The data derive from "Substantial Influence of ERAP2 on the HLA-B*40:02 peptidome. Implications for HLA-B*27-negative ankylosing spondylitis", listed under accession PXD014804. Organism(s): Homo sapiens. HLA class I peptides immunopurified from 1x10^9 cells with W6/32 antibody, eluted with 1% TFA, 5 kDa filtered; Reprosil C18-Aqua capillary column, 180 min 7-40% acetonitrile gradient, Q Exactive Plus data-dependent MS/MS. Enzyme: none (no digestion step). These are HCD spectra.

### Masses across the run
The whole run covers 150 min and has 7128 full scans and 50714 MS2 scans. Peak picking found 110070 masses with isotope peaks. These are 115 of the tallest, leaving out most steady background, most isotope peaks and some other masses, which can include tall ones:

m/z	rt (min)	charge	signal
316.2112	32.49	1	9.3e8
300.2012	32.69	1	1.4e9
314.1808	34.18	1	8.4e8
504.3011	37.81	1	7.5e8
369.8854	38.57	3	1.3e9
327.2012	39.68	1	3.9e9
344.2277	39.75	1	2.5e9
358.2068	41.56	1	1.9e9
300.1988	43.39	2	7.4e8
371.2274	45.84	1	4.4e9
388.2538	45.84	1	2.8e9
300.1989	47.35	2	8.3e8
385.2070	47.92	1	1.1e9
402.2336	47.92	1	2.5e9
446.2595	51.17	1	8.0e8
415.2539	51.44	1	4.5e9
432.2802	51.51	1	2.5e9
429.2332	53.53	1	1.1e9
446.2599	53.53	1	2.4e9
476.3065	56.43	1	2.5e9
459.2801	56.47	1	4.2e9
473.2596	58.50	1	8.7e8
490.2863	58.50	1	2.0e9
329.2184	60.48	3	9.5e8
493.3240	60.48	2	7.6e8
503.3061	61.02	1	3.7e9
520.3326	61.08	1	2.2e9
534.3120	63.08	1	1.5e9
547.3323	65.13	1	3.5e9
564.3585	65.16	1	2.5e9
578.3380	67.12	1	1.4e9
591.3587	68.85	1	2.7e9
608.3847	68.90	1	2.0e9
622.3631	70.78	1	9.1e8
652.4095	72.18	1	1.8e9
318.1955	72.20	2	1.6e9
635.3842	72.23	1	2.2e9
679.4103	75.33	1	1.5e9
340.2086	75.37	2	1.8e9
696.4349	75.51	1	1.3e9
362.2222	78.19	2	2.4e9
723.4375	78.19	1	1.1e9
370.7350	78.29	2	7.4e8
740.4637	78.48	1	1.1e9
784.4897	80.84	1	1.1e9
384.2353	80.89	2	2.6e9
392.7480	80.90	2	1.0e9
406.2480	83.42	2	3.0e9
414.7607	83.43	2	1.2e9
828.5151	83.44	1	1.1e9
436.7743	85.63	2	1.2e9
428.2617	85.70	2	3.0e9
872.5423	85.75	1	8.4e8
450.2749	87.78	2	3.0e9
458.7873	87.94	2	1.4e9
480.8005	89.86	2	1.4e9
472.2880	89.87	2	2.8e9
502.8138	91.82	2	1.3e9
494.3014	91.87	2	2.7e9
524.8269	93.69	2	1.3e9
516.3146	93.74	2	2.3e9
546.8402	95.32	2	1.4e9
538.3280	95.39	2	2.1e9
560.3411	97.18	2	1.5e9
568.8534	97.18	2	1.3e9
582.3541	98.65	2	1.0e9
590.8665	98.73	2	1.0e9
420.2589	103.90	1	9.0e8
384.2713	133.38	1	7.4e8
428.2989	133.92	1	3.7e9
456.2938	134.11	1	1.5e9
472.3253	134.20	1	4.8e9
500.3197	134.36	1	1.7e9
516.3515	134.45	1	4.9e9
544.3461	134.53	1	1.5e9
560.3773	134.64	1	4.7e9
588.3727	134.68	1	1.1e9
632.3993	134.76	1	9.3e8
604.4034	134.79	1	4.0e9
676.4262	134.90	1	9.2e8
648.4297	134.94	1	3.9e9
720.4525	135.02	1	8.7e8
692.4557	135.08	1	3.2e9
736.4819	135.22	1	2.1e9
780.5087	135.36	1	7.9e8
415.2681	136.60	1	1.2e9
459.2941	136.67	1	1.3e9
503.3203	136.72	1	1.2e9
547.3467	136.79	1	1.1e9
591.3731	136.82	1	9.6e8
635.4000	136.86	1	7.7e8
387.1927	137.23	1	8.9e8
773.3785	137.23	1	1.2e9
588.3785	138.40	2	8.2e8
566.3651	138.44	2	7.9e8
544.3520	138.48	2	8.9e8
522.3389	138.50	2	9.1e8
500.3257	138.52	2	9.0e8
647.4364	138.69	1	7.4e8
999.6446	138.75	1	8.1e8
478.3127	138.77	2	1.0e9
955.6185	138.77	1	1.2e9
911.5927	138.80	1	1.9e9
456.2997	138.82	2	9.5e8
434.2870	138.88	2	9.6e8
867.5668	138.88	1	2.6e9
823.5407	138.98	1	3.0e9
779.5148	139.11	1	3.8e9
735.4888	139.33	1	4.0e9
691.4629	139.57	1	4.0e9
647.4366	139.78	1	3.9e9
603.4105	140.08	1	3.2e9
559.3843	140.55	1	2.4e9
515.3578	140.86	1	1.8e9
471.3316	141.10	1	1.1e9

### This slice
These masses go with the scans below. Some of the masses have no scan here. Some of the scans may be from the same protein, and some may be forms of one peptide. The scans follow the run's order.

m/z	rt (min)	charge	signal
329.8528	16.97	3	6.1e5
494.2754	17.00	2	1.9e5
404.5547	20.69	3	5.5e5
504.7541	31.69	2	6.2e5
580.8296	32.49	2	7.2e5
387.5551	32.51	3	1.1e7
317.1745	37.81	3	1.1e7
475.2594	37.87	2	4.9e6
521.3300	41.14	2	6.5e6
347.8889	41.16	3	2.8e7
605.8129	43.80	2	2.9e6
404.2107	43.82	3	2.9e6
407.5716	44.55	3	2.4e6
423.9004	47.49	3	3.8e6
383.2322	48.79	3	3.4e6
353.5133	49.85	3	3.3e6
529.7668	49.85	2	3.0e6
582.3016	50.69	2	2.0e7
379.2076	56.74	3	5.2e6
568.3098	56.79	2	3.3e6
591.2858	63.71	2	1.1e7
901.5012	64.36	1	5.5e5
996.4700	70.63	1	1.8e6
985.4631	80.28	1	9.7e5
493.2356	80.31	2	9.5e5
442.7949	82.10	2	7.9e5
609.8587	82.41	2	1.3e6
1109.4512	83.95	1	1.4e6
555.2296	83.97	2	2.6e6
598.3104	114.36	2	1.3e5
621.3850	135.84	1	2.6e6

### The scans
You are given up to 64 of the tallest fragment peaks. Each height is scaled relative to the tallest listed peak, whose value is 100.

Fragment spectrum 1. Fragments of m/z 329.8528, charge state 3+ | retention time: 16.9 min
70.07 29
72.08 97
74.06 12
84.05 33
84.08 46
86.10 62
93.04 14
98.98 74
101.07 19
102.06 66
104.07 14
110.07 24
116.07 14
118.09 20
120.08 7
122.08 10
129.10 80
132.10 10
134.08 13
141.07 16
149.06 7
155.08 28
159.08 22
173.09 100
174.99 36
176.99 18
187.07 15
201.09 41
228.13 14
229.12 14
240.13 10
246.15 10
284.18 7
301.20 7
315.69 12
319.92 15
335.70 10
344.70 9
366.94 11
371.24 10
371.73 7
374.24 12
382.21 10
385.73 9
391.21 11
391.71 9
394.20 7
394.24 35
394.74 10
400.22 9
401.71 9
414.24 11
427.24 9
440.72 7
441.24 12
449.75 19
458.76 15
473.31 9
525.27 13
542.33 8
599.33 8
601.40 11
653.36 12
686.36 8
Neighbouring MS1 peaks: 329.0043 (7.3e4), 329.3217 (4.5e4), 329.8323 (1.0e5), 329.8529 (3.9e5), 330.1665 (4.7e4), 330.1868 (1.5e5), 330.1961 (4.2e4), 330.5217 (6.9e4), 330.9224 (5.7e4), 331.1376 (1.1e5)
Suggested sequence: AEGEKVKQV
Probability: 99%
Close rivals: nothing close
Peak labels: y1 = 118.09 | y2 = 246.15 | y3 = 374.24 | y4 = 473.31 | y5 = 601.40 | y5^2 = 301.20 | y8^2 = 458.76 | b2 = 201.09 | y2-H2O = 228.13 | y2-NH3 = 229.12 | y7-NH3^2 = 385.73 | y8-H2O^2 = 449.75 | a2 = 173.09 | internal GEKV = 414.24 | V immonium = 72.08 | E-H2O immonium = 84.05 | K-NH3 immonium = 84.08 | Q immonium = 101.07 | E immonium = 102.06

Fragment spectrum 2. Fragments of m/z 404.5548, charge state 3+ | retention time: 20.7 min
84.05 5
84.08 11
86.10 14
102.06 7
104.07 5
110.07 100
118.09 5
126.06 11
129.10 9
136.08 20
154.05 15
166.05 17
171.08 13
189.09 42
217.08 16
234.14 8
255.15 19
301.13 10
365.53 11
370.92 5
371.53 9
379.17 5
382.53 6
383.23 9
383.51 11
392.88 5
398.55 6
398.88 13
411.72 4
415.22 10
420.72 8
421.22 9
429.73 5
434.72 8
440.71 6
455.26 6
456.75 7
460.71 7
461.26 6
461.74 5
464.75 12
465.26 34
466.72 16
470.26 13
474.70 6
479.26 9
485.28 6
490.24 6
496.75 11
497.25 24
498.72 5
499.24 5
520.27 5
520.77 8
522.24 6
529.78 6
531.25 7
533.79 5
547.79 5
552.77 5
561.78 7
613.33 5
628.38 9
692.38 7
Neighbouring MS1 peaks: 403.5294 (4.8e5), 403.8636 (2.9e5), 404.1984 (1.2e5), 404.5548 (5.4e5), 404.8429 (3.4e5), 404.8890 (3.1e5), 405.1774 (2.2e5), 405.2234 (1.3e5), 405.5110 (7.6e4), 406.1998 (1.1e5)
Suggested sequence: REKANGTTVHV
Probability: 99%
Close rivals: nothing close
Peak labels: y1 = 118.09 | y2 = 255.15 | y4 = 455.26 | y6 = 613.33 | b4 = 485.28 | b8^2 = 429.73 | b9^2 = 479.26 | b10^2 = 547.79 | b4-H2O^2 = 234.14 | b8-H2O^2 = 420.72 | b8-NH3^2 = 421.22 | b9-H2O^2 = 470.26 | p-H2O^3 = 398.55 | p-NH3^3 = 398.88 | E-H2O immonium = 84.05 | K-NH3 immonium = 84.08 | E immonium = 102.06 | H immonium = 110.07

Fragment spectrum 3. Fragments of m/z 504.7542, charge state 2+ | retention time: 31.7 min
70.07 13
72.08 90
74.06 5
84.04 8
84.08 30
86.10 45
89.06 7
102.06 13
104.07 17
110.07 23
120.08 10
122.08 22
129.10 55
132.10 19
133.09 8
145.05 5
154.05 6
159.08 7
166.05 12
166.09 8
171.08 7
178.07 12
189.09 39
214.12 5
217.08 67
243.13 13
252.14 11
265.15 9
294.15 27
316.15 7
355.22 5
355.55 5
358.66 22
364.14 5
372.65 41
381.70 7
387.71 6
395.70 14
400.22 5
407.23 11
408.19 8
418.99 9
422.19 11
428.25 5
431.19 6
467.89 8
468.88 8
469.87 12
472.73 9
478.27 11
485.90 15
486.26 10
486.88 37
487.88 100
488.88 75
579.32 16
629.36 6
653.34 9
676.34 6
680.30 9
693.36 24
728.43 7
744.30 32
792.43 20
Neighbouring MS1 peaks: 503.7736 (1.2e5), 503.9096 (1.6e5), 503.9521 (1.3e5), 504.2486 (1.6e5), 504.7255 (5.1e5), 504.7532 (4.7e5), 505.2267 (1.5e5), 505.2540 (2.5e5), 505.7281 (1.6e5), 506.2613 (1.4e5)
Suggested sequence: SEVNTAIKM(+15.99)
Probability: 99%
Close rivals: nothing close
Peak labels: y1 = 166.05 | y2 = 294.15 | y3 = 407.23 | y4 = 478.27 | y5 = 579.32 | y6 = 693.36 | y7 = 792.43 | b2 = 217.08 | b3 = 316.15 | y6-CH4SO = 629.36 | y6-NH3 = 676.34 | y7-CH4SO = 728.43 | y7-H2O^2 = 387.71 | a2 = 189.09 | internal NTAI = 400.22 | V immonium = 72.08 | T immonium = 74.06 | E-H2O immonium = 84.04 | K-NH3 immonium = 84.08 | L/I immonium = 86.10 | E immonium = 102.06

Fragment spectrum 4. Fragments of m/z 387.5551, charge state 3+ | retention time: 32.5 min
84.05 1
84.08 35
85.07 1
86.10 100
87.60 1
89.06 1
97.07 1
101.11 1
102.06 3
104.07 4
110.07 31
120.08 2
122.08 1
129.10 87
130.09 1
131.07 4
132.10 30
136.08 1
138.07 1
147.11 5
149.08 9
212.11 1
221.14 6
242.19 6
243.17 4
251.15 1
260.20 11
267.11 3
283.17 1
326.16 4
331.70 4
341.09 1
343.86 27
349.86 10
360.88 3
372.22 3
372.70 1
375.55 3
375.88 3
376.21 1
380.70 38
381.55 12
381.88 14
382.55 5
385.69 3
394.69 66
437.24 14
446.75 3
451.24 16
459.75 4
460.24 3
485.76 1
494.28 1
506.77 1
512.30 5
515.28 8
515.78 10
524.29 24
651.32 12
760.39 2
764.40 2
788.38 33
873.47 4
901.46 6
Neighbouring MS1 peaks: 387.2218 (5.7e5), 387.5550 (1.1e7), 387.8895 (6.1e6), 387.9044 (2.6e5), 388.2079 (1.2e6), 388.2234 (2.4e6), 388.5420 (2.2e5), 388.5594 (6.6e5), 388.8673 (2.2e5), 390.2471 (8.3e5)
Suggested sequence: HERVEHIKL
Probability: 99%
Close rivals: nothing close
Peak labels: y1 = 132.10 | y2 = 260.20 | y8^2 = 512.30 | b2 = 267.11 | b3^2 = 212.11 | b5 = 651.32 | b5^2 = 326.16 | b6 = 788.38 | b6^2 = 394.69 | b7 = 901.46 | b7^2 = 451.24 | b8^2 = 515.28 | y2-H2O = 242.19 | y2-NH3 = 243.17 | b6-H2O^2 = 385.69 | b8-NH3^2 = 506.77 | a6 = 760.39 | a7 = 873.47 | p-H2O^3 = 381.55 | p-NH3^3 = 381.88 | internal HI = 251.15 | E-H2O immonium = 84.05 | K-NH3 immonium = 84.08 | L/I immonium = 86.10 | K immonium = 101.11 | E immonium = 102.06 | H immonium = 110.07 | b8^2 iso1 = 515.78

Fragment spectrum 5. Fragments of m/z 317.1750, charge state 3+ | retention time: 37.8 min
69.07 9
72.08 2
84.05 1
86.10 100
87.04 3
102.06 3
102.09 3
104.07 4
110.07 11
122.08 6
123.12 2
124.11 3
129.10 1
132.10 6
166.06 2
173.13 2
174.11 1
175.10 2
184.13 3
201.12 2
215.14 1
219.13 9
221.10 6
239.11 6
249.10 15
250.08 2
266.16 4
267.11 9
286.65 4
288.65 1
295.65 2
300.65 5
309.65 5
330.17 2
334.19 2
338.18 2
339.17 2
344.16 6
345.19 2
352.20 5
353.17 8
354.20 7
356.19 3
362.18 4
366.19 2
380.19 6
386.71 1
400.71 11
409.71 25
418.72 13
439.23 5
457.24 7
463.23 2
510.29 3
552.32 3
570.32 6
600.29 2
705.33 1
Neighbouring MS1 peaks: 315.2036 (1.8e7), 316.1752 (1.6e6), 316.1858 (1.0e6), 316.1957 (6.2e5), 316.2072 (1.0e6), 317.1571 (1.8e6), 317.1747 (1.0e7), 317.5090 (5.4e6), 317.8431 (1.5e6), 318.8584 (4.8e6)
Suggested sequence: IEHITHSL
Probability: 95%
Close rivals: LEHITHSL (5%)
Leucine and isoleucine cannot be told apart here.
Peak labels (first sequence): y1 = 132.10 | y2 = 219.13 | y3 = 356.19 | y4 = 457.24 | y5 = 570.32 | y6^2 = 354.20 | y7^2 = 418.72 | b3 = 380.19 | b6^2 = 366.19 | b7^2 = 409.71 | y2-H2O = 201.12 | y3-H2O = 338.18 | y4-H2O = 439.23 | y5-H2O = 552.32 | y6-H2O^2 = 345.19 | b3-H2O = 362.18 | b7-H2O^2 = 400.71 | a2 = 215.14 | a3 = 352.20 | internal TH-H2O = 221.10 | internal TH = 239.11 | internal EH-H2O = 249.10 | internal EH = 267.11 | E-H2O immonium = 84.05 | L/I immonium = 86.10 | E immonium = 102.06 | H immonium = 110.07

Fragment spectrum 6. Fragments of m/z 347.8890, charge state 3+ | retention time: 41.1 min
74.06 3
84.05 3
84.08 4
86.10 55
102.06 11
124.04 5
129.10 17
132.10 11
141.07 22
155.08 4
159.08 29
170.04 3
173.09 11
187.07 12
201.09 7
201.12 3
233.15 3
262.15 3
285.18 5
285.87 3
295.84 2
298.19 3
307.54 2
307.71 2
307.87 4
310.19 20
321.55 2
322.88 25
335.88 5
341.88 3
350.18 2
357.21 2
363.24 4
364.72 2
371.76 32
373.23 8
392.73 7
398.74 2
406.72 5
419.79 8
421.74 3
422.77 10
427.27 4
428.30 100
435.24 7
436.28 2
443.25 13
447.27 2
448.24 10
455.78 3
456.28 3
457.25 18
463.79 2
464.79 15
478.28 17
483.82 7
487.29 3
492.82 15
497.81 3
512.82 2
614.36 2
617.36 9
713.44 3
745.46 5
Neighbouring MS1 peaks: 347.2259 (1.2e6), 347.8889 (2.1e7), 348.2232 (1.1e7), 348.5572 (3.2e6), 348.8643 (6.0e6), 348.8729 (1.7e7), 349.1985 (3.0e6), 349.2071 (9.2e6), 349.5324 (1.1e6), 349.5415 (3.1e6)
Suggested sequence: GELKRRLGL
Probability: 99%
Close rivals: nothing close
Peak labels: y1 = 132.10 | y5^2 = 307.71 | y6^2 = 371.76 | y7^2 = 428.30 | y7^3 = 285.87 | y8^2 = 492.82 | b2 = 187.07 | b7^2 = 427.27 | b8^2 = 455.78 | y6-NH3^2 = 363.24 | y7-NH3^2 = 419.79 | y8-H2O^2 = 483.82 | b8-NH3^2 = 447.27 | a2 = 159.08 | p-H2O^3 = 341.88 | E-H2O immonium = 84.05 | K-NH3 immonium = 84.08 | L/I immonium = 86.10 | E immonium = 102.06 | b8^2 iso1 = 456.28

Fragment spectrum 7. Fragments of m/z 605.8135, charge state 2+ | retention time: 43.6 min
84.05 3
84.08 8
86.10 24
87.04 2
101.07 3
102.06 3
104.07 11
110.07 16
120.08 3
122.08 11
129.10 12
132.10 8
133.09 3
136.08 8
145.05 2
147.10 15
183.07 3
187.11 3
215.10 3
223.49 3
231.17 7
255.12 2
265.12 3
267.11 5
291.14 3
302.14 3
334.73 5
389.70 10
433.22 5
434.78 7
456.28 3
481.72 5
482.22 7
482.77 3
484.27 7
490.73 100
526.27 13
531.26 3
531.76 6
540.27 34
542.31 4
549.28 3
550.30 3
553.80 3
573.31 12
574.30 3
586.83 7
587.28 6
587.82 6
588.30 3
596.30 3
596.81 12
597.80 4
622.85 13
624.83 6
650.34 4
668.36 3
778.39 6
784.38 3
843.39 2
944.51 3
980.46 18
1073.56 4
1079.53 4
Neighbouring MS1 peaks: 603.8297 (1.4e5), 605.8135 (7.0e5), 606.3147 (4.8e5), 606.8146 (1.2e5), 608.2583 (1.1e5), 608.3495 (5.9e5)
Suggested sequence: HERNLQSDVL
Probability: 99%
Close rivals: nothing close
Peak labels: y1 = 132.10 | y2 = 231.17 | y8 = 944.51 | y9 = 1073.56 | b2 = 267.11 | b5 = 650.34 | b6 = 778.39 | b6^2 = 389.70 | b7^2 = 433.22 | b8 = 980.46 | b8^2 = 490.73 | b9 = 1079.53 | b9^2 = 540.27 | b8-H2O^2 = 481.72 | b8-NH3^2 = 482.22 | b9-H2O^2 = 531.26 | b9-NH3^2 = 531.76 | p-H2O^2 = 596.81 | internal DV-CO = 187.11 | internal DV = 215.10 | internal SDV = 302.14 | E-H2O immonium = 84.05 | L/I immonium = 86.10 | Q immonium = 101.07 | E immonium = 102.06 | H immonium = 110.07

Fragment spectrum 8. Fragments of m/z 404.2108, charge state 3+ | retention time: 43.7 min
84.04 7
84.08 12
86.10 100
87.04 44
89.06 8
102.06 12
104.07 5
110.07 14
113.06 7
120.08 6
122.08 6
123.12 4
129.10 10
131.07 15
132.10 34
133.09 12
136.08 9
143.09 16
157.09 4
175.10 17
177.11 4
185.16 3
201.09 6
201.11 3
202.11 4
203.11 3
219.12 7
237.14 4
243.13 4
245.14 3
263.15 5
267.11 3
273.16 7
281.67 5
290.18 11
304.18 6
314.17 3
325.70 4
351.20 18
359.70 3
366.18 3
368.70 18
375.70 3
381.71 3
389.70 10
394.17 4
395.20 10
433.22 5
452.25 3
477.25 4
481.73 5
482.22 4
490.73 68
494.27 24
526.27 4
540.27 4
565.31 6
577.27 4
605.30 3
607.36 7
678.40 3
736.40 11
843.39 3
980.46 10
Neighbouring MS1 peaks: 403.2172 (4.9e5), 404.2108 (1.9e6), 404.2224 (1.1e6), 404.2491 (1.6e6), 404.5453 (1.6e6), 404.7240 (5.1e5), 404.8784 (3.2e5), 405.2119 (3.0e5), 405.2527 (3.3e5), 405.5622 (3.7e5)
The same neutral mass as scan 7, in a different charge state and at about the same time. Shared peaks include scan 7's b2, b6^2, b7^2, b8, b8^2, b9^2 and y1.
Suggested sequence: HERNLQSDVL
Probability: 99%
Close rivals: nothing close
Peak labels: y1 = 132.10 | b2 = 267.11 | b6^2 = 389.70 | b7^2 = 433.22 | b8 = 980.46 | b8^2 = 490.73 | b9^2 = 540.27 | b3-H2O^2 = 203.11 | b8-H2O^2 = 481.73 | b8-NH3^2 = 482.22 | E-H2O immonium = 84.04 | L/I immonium = 86.10 | E immonium = 102.06 | H immonium = 110.07

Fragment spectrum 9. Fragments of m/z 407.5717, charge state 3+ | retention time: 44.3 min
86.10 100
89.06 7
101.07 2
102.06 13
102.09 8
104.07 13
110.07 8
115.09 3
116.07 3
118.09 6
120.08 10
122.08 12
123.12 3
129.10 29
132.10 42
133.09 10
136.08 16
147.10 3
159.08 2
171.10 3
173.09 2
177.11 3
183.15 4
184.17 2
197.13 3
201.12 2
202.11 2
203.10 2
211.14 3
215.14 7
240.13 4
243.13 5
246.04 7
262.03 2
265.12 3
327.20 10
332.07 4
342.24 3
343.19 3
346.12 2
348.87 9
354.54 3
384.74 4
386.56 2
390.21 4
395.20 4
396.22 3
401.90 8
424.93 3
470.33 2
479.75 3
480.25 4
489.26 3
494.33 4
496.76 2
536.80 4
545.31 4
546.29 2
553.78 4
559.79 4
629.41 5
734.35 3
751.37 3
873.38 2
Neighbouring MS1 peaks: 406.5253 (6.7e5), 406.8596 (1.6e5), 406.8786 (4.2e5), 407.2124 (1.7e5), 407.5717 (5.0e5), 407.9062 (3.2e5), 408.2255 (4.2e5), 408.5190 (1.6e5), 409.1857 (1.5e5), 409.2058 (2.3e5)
Suggested sequence: KEHENLKPLL
Probability: 90%
Close rivals: nothing close
Peak labels: y1 = 132.10 | y3 = 342.24 | y4 = 470.33 | b3 = 395.20 | b6 = 751.37 | b9^2 = 545.31 | b2-H2O = 240.13 | b6-NH3 = 734.35 | b8-NH3^2 = 480.25 | b9-NH3^2 = 536.80 | p-NH3^3 = 401.90 | internal PL-CO = 183.15 | internal PL = 211.14 | L/I immonium = 86.10 | E immonium = 102.06 | H immonium = 110.07

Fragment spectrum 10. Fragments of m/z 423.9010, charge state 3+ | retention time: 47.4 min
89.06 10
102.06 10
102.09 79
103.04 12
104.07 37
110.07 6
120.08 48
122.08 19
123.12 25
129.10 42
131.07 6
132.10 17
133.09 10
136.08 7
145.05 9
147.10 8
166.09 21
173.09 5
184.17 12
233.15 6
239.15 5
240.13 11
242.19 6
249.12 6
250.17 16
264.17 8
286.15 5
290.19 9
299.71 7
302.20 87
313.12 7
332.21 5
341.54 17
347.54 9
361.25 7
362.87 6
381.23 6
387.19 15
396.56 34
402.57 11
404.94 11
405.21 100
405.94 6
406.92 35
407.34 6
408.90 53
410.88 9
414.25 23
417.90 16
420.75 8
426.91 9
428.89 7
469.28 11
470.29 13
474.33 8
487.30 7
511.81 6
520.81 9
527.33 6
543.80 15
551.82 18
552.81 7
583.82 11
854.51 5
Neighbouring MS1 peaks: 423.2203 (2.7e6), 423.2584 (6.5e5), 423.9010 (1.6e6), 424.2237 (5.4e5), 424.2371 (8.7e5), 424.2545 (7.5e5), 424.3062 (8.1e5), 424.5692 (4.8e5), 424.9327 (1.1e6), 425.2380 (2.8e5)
Suggested sequence: no reliable match

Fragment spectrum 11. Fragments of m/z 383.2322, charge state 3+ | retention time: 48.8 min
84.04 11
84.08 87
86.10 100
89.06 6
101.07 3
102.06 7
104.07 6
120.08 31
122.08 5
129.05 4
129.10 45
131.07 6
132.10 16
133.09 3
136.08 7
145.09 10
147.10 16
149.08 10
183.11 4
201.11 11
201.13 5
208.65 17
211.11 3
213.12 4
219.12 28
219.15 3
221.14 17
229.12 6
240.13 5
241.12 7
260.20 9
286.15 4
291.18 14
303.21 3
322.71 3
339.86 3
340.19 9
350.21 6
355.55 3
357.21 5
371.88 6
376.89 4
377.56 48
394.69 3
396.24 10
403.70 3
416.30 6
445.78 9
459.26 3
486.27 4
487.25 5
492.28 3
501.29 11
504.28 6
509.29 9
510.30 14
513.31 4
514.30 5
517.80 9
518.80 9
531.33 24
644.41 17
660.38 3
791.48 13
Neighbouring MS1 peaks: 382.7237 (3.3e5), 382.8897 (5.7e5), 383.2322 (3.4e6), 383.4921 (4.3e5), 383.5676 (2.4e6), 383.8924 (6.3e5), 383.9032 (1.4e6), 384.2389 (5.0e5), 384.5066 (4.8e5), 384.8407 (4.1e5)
Suggested sequence: KEVFLDRKL
Probability: 99%
Close rivals: nothing close
Peak labels: y1 = 132.10 | y2 = 260.20 | y3 = 416.30 | y3^2 = 208.65 | y4 = 531.33 | y5 = 644.41 | y5^2 = 322.71 | y6 = 791.48 | y6^2 = 396.24 | y7^2 = 445.78 | y8^2 = 510.30 | b3 = 357.21 | b4 = 504.28 | y4-H2O = 513.31 | y4-NH3 = 514.30 | y8-H2O^2 = 501.29 | b2-H2O = 240.13 | b2-NH3 = 241.12 | b3-NH3 = 340.19 | b4-H2O = 486.27 | b4-NH3 = 487.25 | p-NH3^3 = 377.56 | internal EV-CO = 201.13 | internal EV-H2O = 211.11 | internal EV = 229.12 | E-H2O immonium = 84.04 | K-NH3 immonium = 84.08 | L/I immonium = 86.10 | E immonium = 102.06 | F immonium = 120.08

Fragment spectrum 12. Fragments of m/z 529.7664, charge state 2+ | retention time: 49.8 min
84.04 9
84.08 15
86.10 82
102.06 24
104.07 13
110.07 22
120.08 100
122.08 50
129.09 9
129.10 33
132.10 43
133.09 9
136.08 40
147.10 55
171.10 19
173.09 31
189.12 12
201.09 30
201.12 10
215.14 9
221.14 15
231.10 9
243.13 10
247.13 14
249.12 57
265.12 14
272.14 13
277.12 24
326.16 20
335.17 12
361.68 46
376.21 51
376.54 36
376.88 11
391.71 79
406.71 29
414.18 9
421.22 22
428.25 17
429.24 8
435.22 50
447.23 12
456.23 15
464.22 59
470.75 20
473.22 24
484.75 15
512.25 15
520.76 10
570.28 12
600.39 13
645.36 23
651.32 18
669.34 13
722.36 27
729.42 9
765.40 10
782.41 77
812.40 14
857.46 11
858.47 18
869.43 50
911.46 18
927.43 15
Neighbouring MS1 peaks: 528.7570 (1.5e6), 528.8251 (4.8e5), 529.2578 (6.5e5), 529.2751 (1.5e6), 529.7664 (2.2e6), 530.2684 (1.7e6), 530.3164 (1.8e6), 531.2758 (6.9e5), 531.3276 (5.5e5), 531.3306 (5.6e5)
Suggested sequence: FEHRIEDL
Probability: 99%
Close rivals: nothing close
Peak labels: y1 = 132.10 | y2 = 247.13 | y5 = 645.36 | y6 = 782.41 | y6^2 = 391.71 | y7 = 911.46 | y7^2 = 456.23 | b2 = 277.12 | b3 = 414.18 | b4 = 570.28 | b6 = 812.40 | b6^2 = 406.71 | b7 = 927.43 | b7^2 = 464.22 | y7-H2O^2 = 447.23 | a2 = 249.12 | p-H2O^2 = 520.76 | internal IE-CO = 215.14 | internal IE = 243.13 | E-H2O immonium = 84.04 | L/I immonium = 86.10 | E immonium = 102.06 | H immonium = 110.07 | F immonium = 120.08

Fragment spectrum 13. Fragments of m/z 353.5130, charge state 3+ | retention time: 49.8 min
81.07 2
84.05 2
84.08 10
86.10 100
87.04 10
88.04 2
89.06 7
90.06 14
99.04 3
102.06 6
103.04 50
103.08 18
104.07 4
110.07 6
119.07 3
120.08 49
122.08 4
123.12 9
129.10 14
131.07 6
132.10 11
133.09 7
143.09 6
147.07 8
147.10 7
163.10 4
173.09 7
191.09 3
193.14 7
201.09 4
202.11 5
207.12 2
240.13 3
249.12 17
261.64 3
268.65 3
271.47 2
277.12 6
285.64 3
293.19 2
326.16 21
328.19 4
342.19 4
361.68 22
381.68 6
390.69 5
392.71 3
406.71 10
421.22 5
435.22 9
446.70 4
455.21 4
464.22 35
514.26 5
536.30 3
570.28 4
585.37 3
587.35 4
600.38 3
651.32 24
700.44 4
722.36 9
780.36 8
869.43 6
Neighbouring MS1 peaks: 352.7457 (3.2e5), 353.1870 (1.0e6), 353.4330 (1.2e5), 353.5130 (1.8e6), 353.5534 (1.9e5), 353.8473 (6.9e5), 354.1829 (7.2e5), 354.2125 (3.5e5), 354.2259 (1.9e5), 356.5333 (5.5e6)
The same neutral mass as scan 12, in a different charge state and at about the same time. Shared peaks include that scan's b2, b4, b6^2, b7^2 and y1.
Suggested sequence: FEHRIEDL
Probability: 95%
Close rivals: nothing close
Peak labels: y1 = 132.10 | b2 = 277.12 | b4 = 570.28 | b4^2 = 285.64 | b5^2 = 342.19 | b6^2 = 406.71 | b7^2 = 464.22 | b7-H2O^2 = 455.21 | a2 = 249.12 | internal RIED = 514.26 | internal EHRI = 536.30 | E-H2O immonium = 84.05 | L/I immonium = 86.10 | D immonium = 88.04 | E immonium = 102.06 | H immonium = 110.07 | F immonium = 120.08

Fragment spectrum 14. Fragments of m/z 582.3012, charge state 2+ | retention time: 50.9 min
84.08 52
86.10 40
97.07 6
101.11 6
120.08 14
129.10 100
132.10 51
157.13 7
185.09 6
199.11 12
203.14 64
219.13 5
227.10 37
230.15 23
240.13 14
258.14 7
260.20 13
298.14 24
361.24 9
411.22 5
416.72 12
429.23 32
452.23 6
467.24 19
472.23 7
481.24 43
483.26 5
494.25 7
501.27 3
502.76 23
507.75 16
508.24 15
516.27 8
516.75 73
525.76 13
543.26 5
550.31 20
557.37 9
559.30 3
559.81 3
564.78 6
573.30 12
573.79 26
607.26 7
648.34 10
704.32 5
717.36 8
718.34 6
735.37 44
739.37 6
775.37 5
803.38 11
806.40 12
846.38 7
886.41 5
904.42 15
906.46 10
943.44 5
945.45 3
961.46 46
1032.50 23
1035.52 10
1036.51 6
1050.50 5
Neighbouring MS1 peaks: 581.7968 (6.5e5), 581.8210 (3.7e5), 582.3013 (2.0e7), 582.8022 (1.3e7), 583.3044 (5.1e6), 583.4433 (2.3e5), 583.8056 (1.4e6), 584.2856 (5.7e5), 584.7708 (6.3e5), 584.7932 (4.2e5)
Suggested sequence: KEKDFSPEAL
Probability: 99%
Close rivals: nothing close
Peak labels: y1 = 132.10 | y2 = 203.14 | y4 = 429.23 | y5 = 516.27 | y8 = 906.46 | b2 = 258.14 | b4 = 501.27 | b5 = 648.34 | b6 = 735.37 | b7^2 = 416.72 | b8 = 961.46 | b8^2 = 481.24 | b9 = 1032.50 | b9^2 = 516.75 | y4-H2O = 411.22 | b2-H2O = 240.13 | b4-H2O = 483.26 | b6-H2O = 717.36 | b6-NH3 = 718.34 | b8-H2O = 943.44 | b8-H2O^2 = 472.23 | b9-H2O^2 = 507.75 | b9-NH3^2 = 508.24 | a1 = 101.11 | a2 = 230.15 | p-H2O^2 = 573.30 | internal SP = 185.09 | internal PE-CO = 199.11 | internal PE = 227.10 | internal PEA = 298.14 | K-NH3 immonium = 84.08 | L/I immonium = 86.10 | F immonium = 120.08

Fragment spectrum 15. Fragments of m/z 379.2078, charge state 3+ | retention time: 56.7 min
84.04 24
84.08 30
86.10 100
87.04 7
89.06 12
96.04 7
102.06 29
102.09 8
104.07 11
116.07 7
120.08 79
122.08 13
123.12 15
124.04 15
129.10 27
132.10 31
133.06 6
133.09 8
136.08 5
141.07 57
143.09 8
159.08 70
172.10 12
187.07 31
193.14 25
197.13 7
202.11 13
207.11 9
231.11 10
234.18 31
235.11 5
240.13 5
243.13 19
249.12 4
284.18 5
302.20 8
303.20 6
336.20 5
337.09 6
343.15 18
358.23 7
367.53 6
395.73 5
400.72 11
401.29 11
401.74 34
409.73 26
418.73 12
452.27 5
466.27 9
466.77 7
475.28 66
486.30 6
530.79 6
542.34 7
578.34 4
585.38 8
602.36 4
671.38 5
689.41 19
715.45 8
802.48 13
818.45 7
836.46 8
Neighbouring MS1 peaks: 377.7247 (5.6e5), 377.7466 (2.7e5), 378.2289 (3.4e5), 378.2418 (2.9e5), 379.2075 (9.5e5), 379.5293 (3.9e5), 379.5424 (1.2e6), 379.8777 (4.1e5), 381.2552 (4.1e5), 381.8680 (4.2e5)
Suggested sequence: GEFSLRGKEL
Probability: 99%
Close rivals: nothing close
Peak labels: y1 = 132.10 | y5 = 602.36 | y6 = 715.45 | y6^2 = 358.23 | y7 = 802.48 | y7^2 = 401.74 | y8^2 = 475.28 | b2 = 187.07 | y2-H2O = 243.13 | y8-H2O^2 = 466.27 | y8-NH3^2 = 466.77 | y9-H2O^2 = 530.79 | a2 = 159.08 | internal FS-CO = 207.11 | internal FS = 235.11 | E-H2O immonium = 84.04 | K-NH3 immonium = 84.08 | L/I immonium = 86.10 | E immonium = 102.06 | F immonium = 120.08

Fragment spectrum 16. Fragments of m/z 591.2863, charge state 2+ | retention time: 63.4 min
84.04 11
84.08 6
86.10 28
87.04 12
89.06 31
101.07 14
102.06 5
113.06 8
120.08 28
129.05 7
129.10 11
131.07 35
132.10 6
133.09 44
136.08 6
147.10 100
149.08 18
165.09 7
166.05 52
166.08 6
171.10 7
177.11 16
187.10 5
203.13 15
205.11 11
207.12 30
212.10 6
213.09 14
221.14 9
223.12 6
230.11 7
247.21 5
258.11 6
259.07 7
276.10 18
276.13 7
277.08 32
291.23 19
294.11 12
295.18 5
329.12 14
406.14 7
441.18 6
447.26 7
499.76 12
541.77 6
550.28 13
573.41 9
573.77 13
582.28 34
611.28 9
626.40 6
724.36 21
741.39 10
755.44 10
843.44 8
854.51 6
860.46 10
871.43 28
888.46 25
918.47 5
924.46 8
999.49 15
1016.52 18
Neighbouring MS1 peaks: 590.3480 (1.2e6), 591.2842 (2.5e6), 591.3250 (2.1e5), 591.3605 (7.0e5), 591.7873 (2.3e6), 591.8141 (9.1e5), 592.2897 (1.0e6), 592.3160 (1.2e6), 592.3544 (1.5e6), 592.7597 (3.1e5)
Suggested sequence: QEVRDLFQM(+15.99)
Probability: 99%
Close rivals: nothing close
Peak labels: y1 = 166.05 | y2 = 294.11 | y3 = 441.18 | y7 = 924.46 | b2 = 258.11 | b6 = 741.39 | b7 = 888.46 | b8 = 1016.52 | y2-H2O = 276.10 | y2-NH3 = 277.08 | b5-NH3 = 611.28 | b6-NH3 = 724.36 | b7-NH3 = 871.43 | b8-NH3 = 999.49 | b8-H2O^2 = 499.76 | a1 = 101.07 | a2 = 230.11 | a7 = 860.46 | p-H2O^2 = 582.28 | E-H2O immonium = 84.04 | L/I immonium = 86.10 | E immonium = 102.06 | F immonium = 120.08

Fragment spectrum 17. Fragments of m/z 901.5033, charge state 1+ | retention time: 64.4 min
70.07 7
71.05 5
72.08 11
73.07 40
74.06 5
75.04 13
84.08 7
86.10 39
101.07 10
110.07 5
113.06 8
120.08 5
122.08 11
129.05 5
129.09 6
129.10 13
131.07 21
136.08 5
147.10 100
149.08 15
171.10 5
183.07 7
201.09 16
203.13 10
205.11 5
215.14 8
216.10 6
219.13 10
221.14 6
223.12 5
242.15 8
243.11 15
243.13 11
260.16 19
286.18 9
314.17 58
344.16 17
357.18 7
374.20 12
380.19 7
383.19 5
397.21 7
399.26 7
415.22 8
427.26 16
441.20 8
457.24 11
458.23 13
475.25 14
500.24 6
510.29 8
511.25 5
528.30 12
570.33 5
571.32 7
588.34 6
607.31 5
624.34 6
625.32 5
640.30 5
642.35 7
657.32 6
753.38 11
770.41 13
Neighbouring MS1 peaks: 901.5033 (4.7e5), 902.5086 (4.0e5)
Suggested sequence: AEIITNQI
Probability: 99%
Close rivals: nothing close
Peak labels: y2 = 260.16 | y3 = 374.20 | y4 = 475.25 | y5 = 588.34 | b2 = 201.09 | b3 = 314.17 | b4 = 427.26 | b5 = 528.30 | b6 = 642.35 | b7 = 770.41 | y2-H2O = 242.15 | y4-H2O = 457.24 | y4-NH3 = 458.23 | y5-H2O = 570.33 | b5-H2O = 510.29 | b6-H2O = 624.34 | b6-NH3 = 625.32 | b7-NH3 = 753.38 | a3 = 286.18 | a4 = 399.26 | internal TNQ = 344.16 | T immonium = 74.06 | L/I immonium = 86.10 | Q immonium = 101.07

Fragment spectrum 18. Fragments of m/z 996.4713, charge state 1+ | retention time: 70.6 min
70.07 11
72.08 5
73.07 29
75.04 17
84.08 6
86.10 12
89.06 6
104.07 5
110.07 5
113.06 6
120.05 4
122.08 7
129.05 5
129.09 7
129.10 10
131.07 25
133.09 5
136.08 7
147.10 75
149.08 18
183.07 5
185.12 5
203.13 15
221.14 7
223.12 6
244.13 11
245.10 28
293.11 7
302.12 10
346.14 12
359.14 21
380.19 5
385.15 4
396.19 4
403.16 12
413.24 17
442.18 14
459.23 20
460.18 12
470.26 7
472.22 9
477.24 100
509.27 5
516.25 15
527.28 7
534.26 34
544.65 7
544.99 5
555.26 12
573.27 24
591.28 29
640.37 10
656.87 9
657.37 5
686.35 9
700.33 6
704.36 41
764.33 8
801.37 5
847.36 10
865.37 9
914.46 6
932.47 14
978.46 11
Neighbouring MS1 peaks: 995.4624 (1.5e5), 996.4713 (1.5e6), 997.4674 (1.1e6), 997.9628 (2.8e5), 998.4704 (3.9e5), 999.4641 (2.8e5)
Suggested sequence: YELGGPM(+15.99)TL
Probability: 99%
Close rivals: nothing close
Peak labels: y3 = 380.19 | y4 = 477.24 | y5 = 534.26 | y6 = 591.28 | y7 = 704.36 | b2 = 293.11 | b7 = 764.33 | b8 = 865.37 | y4-CH4SO = 413.24 | y4-H2O = 459.23 | y5-CH4SO = 470.26 | y5-H2O = 516.25 | y6-CH4SO = 527.28 | y6-H2O = 573.27 | y7-CH4SO = 640.37 | y7-H2O = 686.35 | b7-CH4SO = 700.33 | b8-CH4SO = 801.37 | b8-H2O = 847.36 | p-CH4SO = 932.47 | p-H2O = 978.46 | internal PM(+15.99) = 245.10 | internal GPM(+15.99) = 302.12 | internal PM(+15.99)T = 346.14 | internal GGPM(+15.99) = 359.14 | internal GPM(+15.99)T = 403.16 | P immonium = 70.07 | L/I immonium = 86.10 | Y immonium = 136.08

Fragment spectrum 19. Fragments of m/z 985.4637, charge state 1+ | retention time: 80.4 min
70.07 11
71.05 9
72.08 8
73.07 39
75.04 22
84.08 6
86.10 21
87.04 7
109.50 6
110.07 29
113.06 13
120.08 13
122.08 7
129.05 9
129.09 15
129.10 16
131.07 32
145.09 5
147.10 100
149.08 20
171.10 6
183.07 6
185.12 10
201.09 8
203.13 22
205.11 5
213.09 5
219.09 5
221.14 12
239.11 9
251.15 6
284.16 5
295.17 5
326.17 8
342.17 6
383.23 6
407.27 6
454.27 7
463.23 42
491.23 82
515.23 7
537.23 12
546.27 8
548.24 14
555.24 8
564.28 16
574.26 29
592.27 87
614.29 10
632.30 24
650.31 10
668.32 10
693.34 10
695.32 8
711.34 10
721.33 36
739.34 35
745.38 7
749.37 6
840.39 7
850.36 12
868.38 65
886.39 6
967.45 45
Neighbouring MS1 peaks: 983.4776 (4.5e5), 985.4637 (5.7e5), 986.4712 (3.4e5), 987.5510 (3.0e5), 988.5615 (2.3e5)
Suggested sequence: (-17.03)-QELHTFEV
Probability: 95%
Close rivals: nothing close
Peak labels: y5 = 632.30 | y6 = 745.38 | b4 = 491.23 | b5 = 592.27 | b6 = 739.34 | b7 = 868.38 | y5-H2O = 614.29 | b5-H2O = 574.26 | b6-H2O = 721.33 | a2 = 213.09 | a3 = 326.17 | a4 = 463.23 | a5 = 564.28 | a6 = 711.34 | a7 = 840.39 | p-H2O = 967.45 | internal HT = 239.11 | internal LH = 251.15 | internal HTFE = 515.23 | V immonium = 72.08 | L/I immonium = 86.10 | H immonium = 110.07 | F immonium = 120.08

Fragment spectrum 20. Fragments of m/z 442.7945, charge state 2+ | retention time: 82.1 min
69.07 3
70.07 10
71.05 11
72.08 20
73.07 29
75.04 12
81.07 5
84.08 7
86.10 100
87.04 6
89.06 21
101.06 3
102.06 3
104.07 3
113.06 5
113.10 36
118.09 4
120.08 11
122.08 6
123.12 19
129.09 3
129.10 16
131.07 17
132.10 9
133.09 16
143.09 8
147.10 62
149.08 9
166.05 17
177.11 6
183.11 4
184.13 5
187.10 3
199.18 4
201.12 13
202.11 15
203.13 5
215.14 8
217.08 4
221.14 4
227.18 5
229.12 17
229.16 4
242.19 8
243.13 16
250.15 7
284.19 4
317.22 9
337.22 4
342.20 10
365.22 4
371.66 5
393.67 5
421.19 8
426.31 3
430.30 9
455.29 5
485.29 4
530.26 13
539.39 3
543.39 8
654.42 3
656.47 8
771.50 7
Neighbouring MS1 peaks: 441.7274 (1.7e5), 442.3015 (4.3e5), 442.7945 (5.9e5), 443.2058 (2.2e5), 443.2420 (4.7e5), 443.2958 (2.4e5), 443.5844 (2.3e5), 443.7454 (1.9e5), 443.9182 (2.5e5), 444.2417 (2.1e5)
Suggested sequence: IDILLKAV
Probability: 70%
Close rivals: IDIILLKG (20%); LDLLGKLL (10%)
The evidence is split between these peptides.
Peak labels (first sequence): y1 = 118.09 | y3 = 317.22 | y4 = 430.30 | y5 = 543.39 | y6 = 656.47 | y7 = 771.50 | b2 = 229.12 | b3 = 342.20 | b4 = 455.29 | a2 = 201.12 | V immonium = 72.08 | K-NH3 immonium = 84.08 | L/I immonium = 86.10

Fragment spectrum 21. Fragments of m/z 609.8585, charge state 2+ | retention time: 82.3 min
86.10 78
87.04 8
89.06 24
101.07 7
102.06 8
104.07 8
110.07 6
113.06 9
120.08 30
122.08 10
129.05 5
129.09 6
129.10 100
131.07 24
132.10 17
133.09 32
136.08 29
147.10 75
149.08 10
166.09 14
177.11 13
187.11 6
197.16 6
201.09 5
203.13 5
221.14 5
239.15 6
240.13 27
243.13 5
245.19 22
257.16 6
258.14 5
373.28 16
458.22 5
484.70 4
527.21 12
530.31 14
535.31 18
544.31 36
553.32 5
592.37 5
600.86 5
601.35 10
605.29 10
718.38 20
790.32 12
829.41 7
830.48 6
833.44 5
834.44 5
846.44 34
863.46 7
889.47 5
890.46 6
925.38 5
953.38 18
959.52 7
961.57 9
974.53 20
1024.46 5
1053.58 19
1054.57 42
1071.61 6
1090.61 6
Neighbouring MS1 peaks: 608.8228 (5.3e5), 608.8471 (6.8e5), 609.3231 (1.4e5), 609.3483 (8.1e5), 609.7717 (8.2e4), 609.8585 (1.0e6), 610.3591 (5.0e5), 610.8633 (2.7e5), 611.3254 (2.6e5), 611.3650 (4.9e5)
Suggested sequence: KEAEFLQKLL
Probability: 99%
Close rivals: nothing close
Peak labels: y1 = 132.10 | y2 = 245.19 | y3 = 373.28 | y8 = 961.57 | y9 = 1090.61 | b2 = 258.14 | b4 = 458.22 | b5 = 605.29 | b6 = 718.38 | b7 = 846.44 | b8 = 974.53 | b9^2 = 544.31 | b2-H2O = 240.13 | b7-NH3 = 829.41 | b9-H2O^2 = 535.31 | L/I immonium = 86.10 | Q immonium = 101.07 | E immonium = 102.06 | F immonium = 120.08

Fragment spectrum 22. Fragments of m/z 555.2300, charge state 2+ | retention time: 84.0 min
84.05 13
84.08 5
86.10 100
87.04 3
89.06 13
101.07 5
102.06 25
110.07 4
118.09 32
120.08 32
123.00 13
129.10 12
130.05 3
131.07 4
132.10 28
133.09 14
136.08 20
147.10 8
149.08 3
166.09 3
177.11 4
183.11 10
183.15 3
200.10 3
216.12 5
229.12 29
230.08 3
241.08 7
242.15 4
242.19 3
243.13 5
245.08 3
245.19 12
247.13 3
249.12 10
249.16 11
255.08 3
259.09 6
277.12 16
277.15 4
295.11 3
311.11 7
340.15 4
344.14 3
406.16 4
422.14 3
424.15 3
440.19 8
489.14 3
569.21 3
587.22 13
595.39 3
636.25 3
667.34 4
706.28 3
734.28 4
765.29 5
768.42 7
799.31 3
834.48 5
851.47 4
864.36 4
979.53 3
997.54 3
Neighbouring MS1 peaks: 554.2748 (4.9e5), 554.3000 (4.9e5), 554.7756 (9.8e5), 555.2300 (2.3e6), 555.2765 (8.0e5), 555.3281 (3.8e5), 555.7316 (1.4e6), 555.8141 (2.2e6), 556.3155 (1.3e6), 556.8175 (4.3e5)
Suggested sequence: FEYM(+15.99)FEEV
Probability: 99%
Close rivals: nothing close
Peak labels: y1 = 118.09 | y2 = 247.13 | b2 = 277.12 | b3 = 440.19 | b4 = 587.22 | b5 = 734.28 | y2-H2O = 229.12 | b4-H2O = 569.21 | a2 = 249.12 | internal FEE = 406.16 | E-H2O immonium = 84.05 | E immonium = 102.06 | F immonium = 120.08 | Y immonium = 136.08

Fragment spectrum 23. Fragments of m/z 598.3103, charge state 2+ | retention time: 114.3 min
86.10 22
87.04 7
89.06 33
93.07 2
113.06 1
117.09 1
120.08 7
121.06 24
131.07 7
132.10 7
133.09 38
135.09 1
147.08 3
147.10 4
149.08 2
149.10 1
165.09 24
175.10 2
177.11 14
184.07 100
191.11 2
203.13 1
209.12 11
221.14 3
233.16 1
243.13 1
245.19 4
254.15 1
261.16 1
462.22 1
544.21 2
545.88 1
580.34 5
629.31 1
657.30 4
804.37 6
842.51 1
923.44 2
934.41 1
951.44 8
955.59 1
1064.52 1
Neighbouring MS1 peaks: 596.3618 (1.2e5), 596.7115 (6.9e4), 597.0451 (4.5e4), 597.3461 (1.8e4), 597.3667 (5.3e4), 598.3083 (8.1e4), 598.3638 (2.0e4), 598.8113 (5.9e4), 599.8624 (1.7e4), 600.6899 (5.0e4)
Suggested sequence: NEYHLFFLL
Probability: 99%
Close rivals: nothing close
Peak labels: y1 = 132.10 | y2 = 245.19 | b4 = 544.21 | b5 = 657.30 | b6 = 804.37 | b7 = 951.44 | b8 = 1064.52 | b7-NH3 = 934.41 | a5 = 629.31 | a7 = 923.44 | L/I immonium = 86.10 | F immonium = 120.08

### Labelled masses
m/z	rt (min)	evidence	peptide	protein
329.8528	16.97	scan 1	AEGEKVKQV	FLOT2
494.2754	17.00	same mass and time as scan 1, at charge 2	AEGEKVKQV	FLOT2
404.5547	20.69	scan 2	REKANGTTVHV	RPL26L1 (or a close relative)
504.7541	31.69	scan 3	SEVNTAIKM(+15.99)	RPIA
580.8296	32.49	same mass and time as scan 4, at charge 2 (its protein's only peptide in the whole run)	HERVEHIKL	MCCC2 (rests on one peptide)
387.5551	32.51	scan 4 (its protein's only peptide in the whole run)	HERVEHIKL	MCCC2 (rests on one peptide)
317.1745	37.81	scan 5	IEHITHSL	QARS1 (or a close relative)
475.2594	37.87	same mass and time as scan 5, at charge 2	IEHITHSL	QARS1 (or a close relative)
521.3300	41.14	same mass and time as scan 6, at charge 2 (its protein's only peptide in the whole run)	GELKRRLGL	TPD52L2 (rests on one peptide)
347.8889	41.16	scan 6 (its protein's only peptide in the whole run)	GELKRRLGL	TPD52L2 (rests on one peptide)
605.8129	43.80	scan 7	HERNLQSDVL	DHX36
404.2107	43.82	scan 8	HERNLQSDVL	DHX36
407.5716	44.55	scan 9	KEHENLKPLL	GCC2
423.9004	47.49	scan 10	unknown	-
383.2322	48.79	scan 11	KEVFLDRKL	USP33
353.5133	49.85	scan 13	FEHRIEDL	GCC2
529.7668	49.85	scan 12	FEHRIEDL	GCC2
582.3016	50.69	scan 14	KEKDFSPEAL	EIF3H
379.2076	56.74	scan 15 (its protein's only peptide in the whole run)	GEFSLRGKEL	DHPS (rests on one peptide)
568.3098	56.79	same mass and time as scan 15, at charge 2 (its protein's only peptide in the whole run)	GEFSLRGKEL	DHPS (rests on one peptide)
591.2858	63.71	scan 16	QEVRDLFQM(+15.99)	UCK2
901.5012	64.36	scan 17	AEIITNQI	NR3C1
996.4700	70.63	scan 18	YELGGPM(+15.99)TL	HLA-DPB1
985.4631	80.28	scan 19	(-17.03)-QELHTFEV	FAU
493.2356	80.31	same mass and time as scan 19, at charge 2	(-17.03)-QELHTFEV	FAU
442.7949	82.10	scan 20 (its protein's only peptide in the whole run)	IDILLKAV (uncertain)	ATG12, if the peptide is right (rests on one peptide)
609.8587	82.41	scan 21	KEAEFLQKLL	PIPSL (or a close relative)
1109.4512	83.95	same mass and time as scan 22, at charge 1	FEYM(+15.99)FEEV	EIF3H
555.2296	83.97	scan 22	FEYM(+15.99)FEEV	EIF3H
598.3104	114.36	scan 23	NEYHLFFLL	NDC1
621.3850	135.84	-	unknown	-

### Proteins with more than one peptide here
- Scans 9, 12 and 13: 2 peptides of GRIP and coiled-coil domain-containing protein 2 (GCC2, Q8IWJ2). These scans cover residues 904-913 and 1043-1050 of its 1684 residues.
- Scans 14 and 22: 2 peptides of Eukaryotic translation initiation factor 3 subunit H (EIF3H, O15372). These scans cover residues 178-187 and 194-201 of its 352 residues.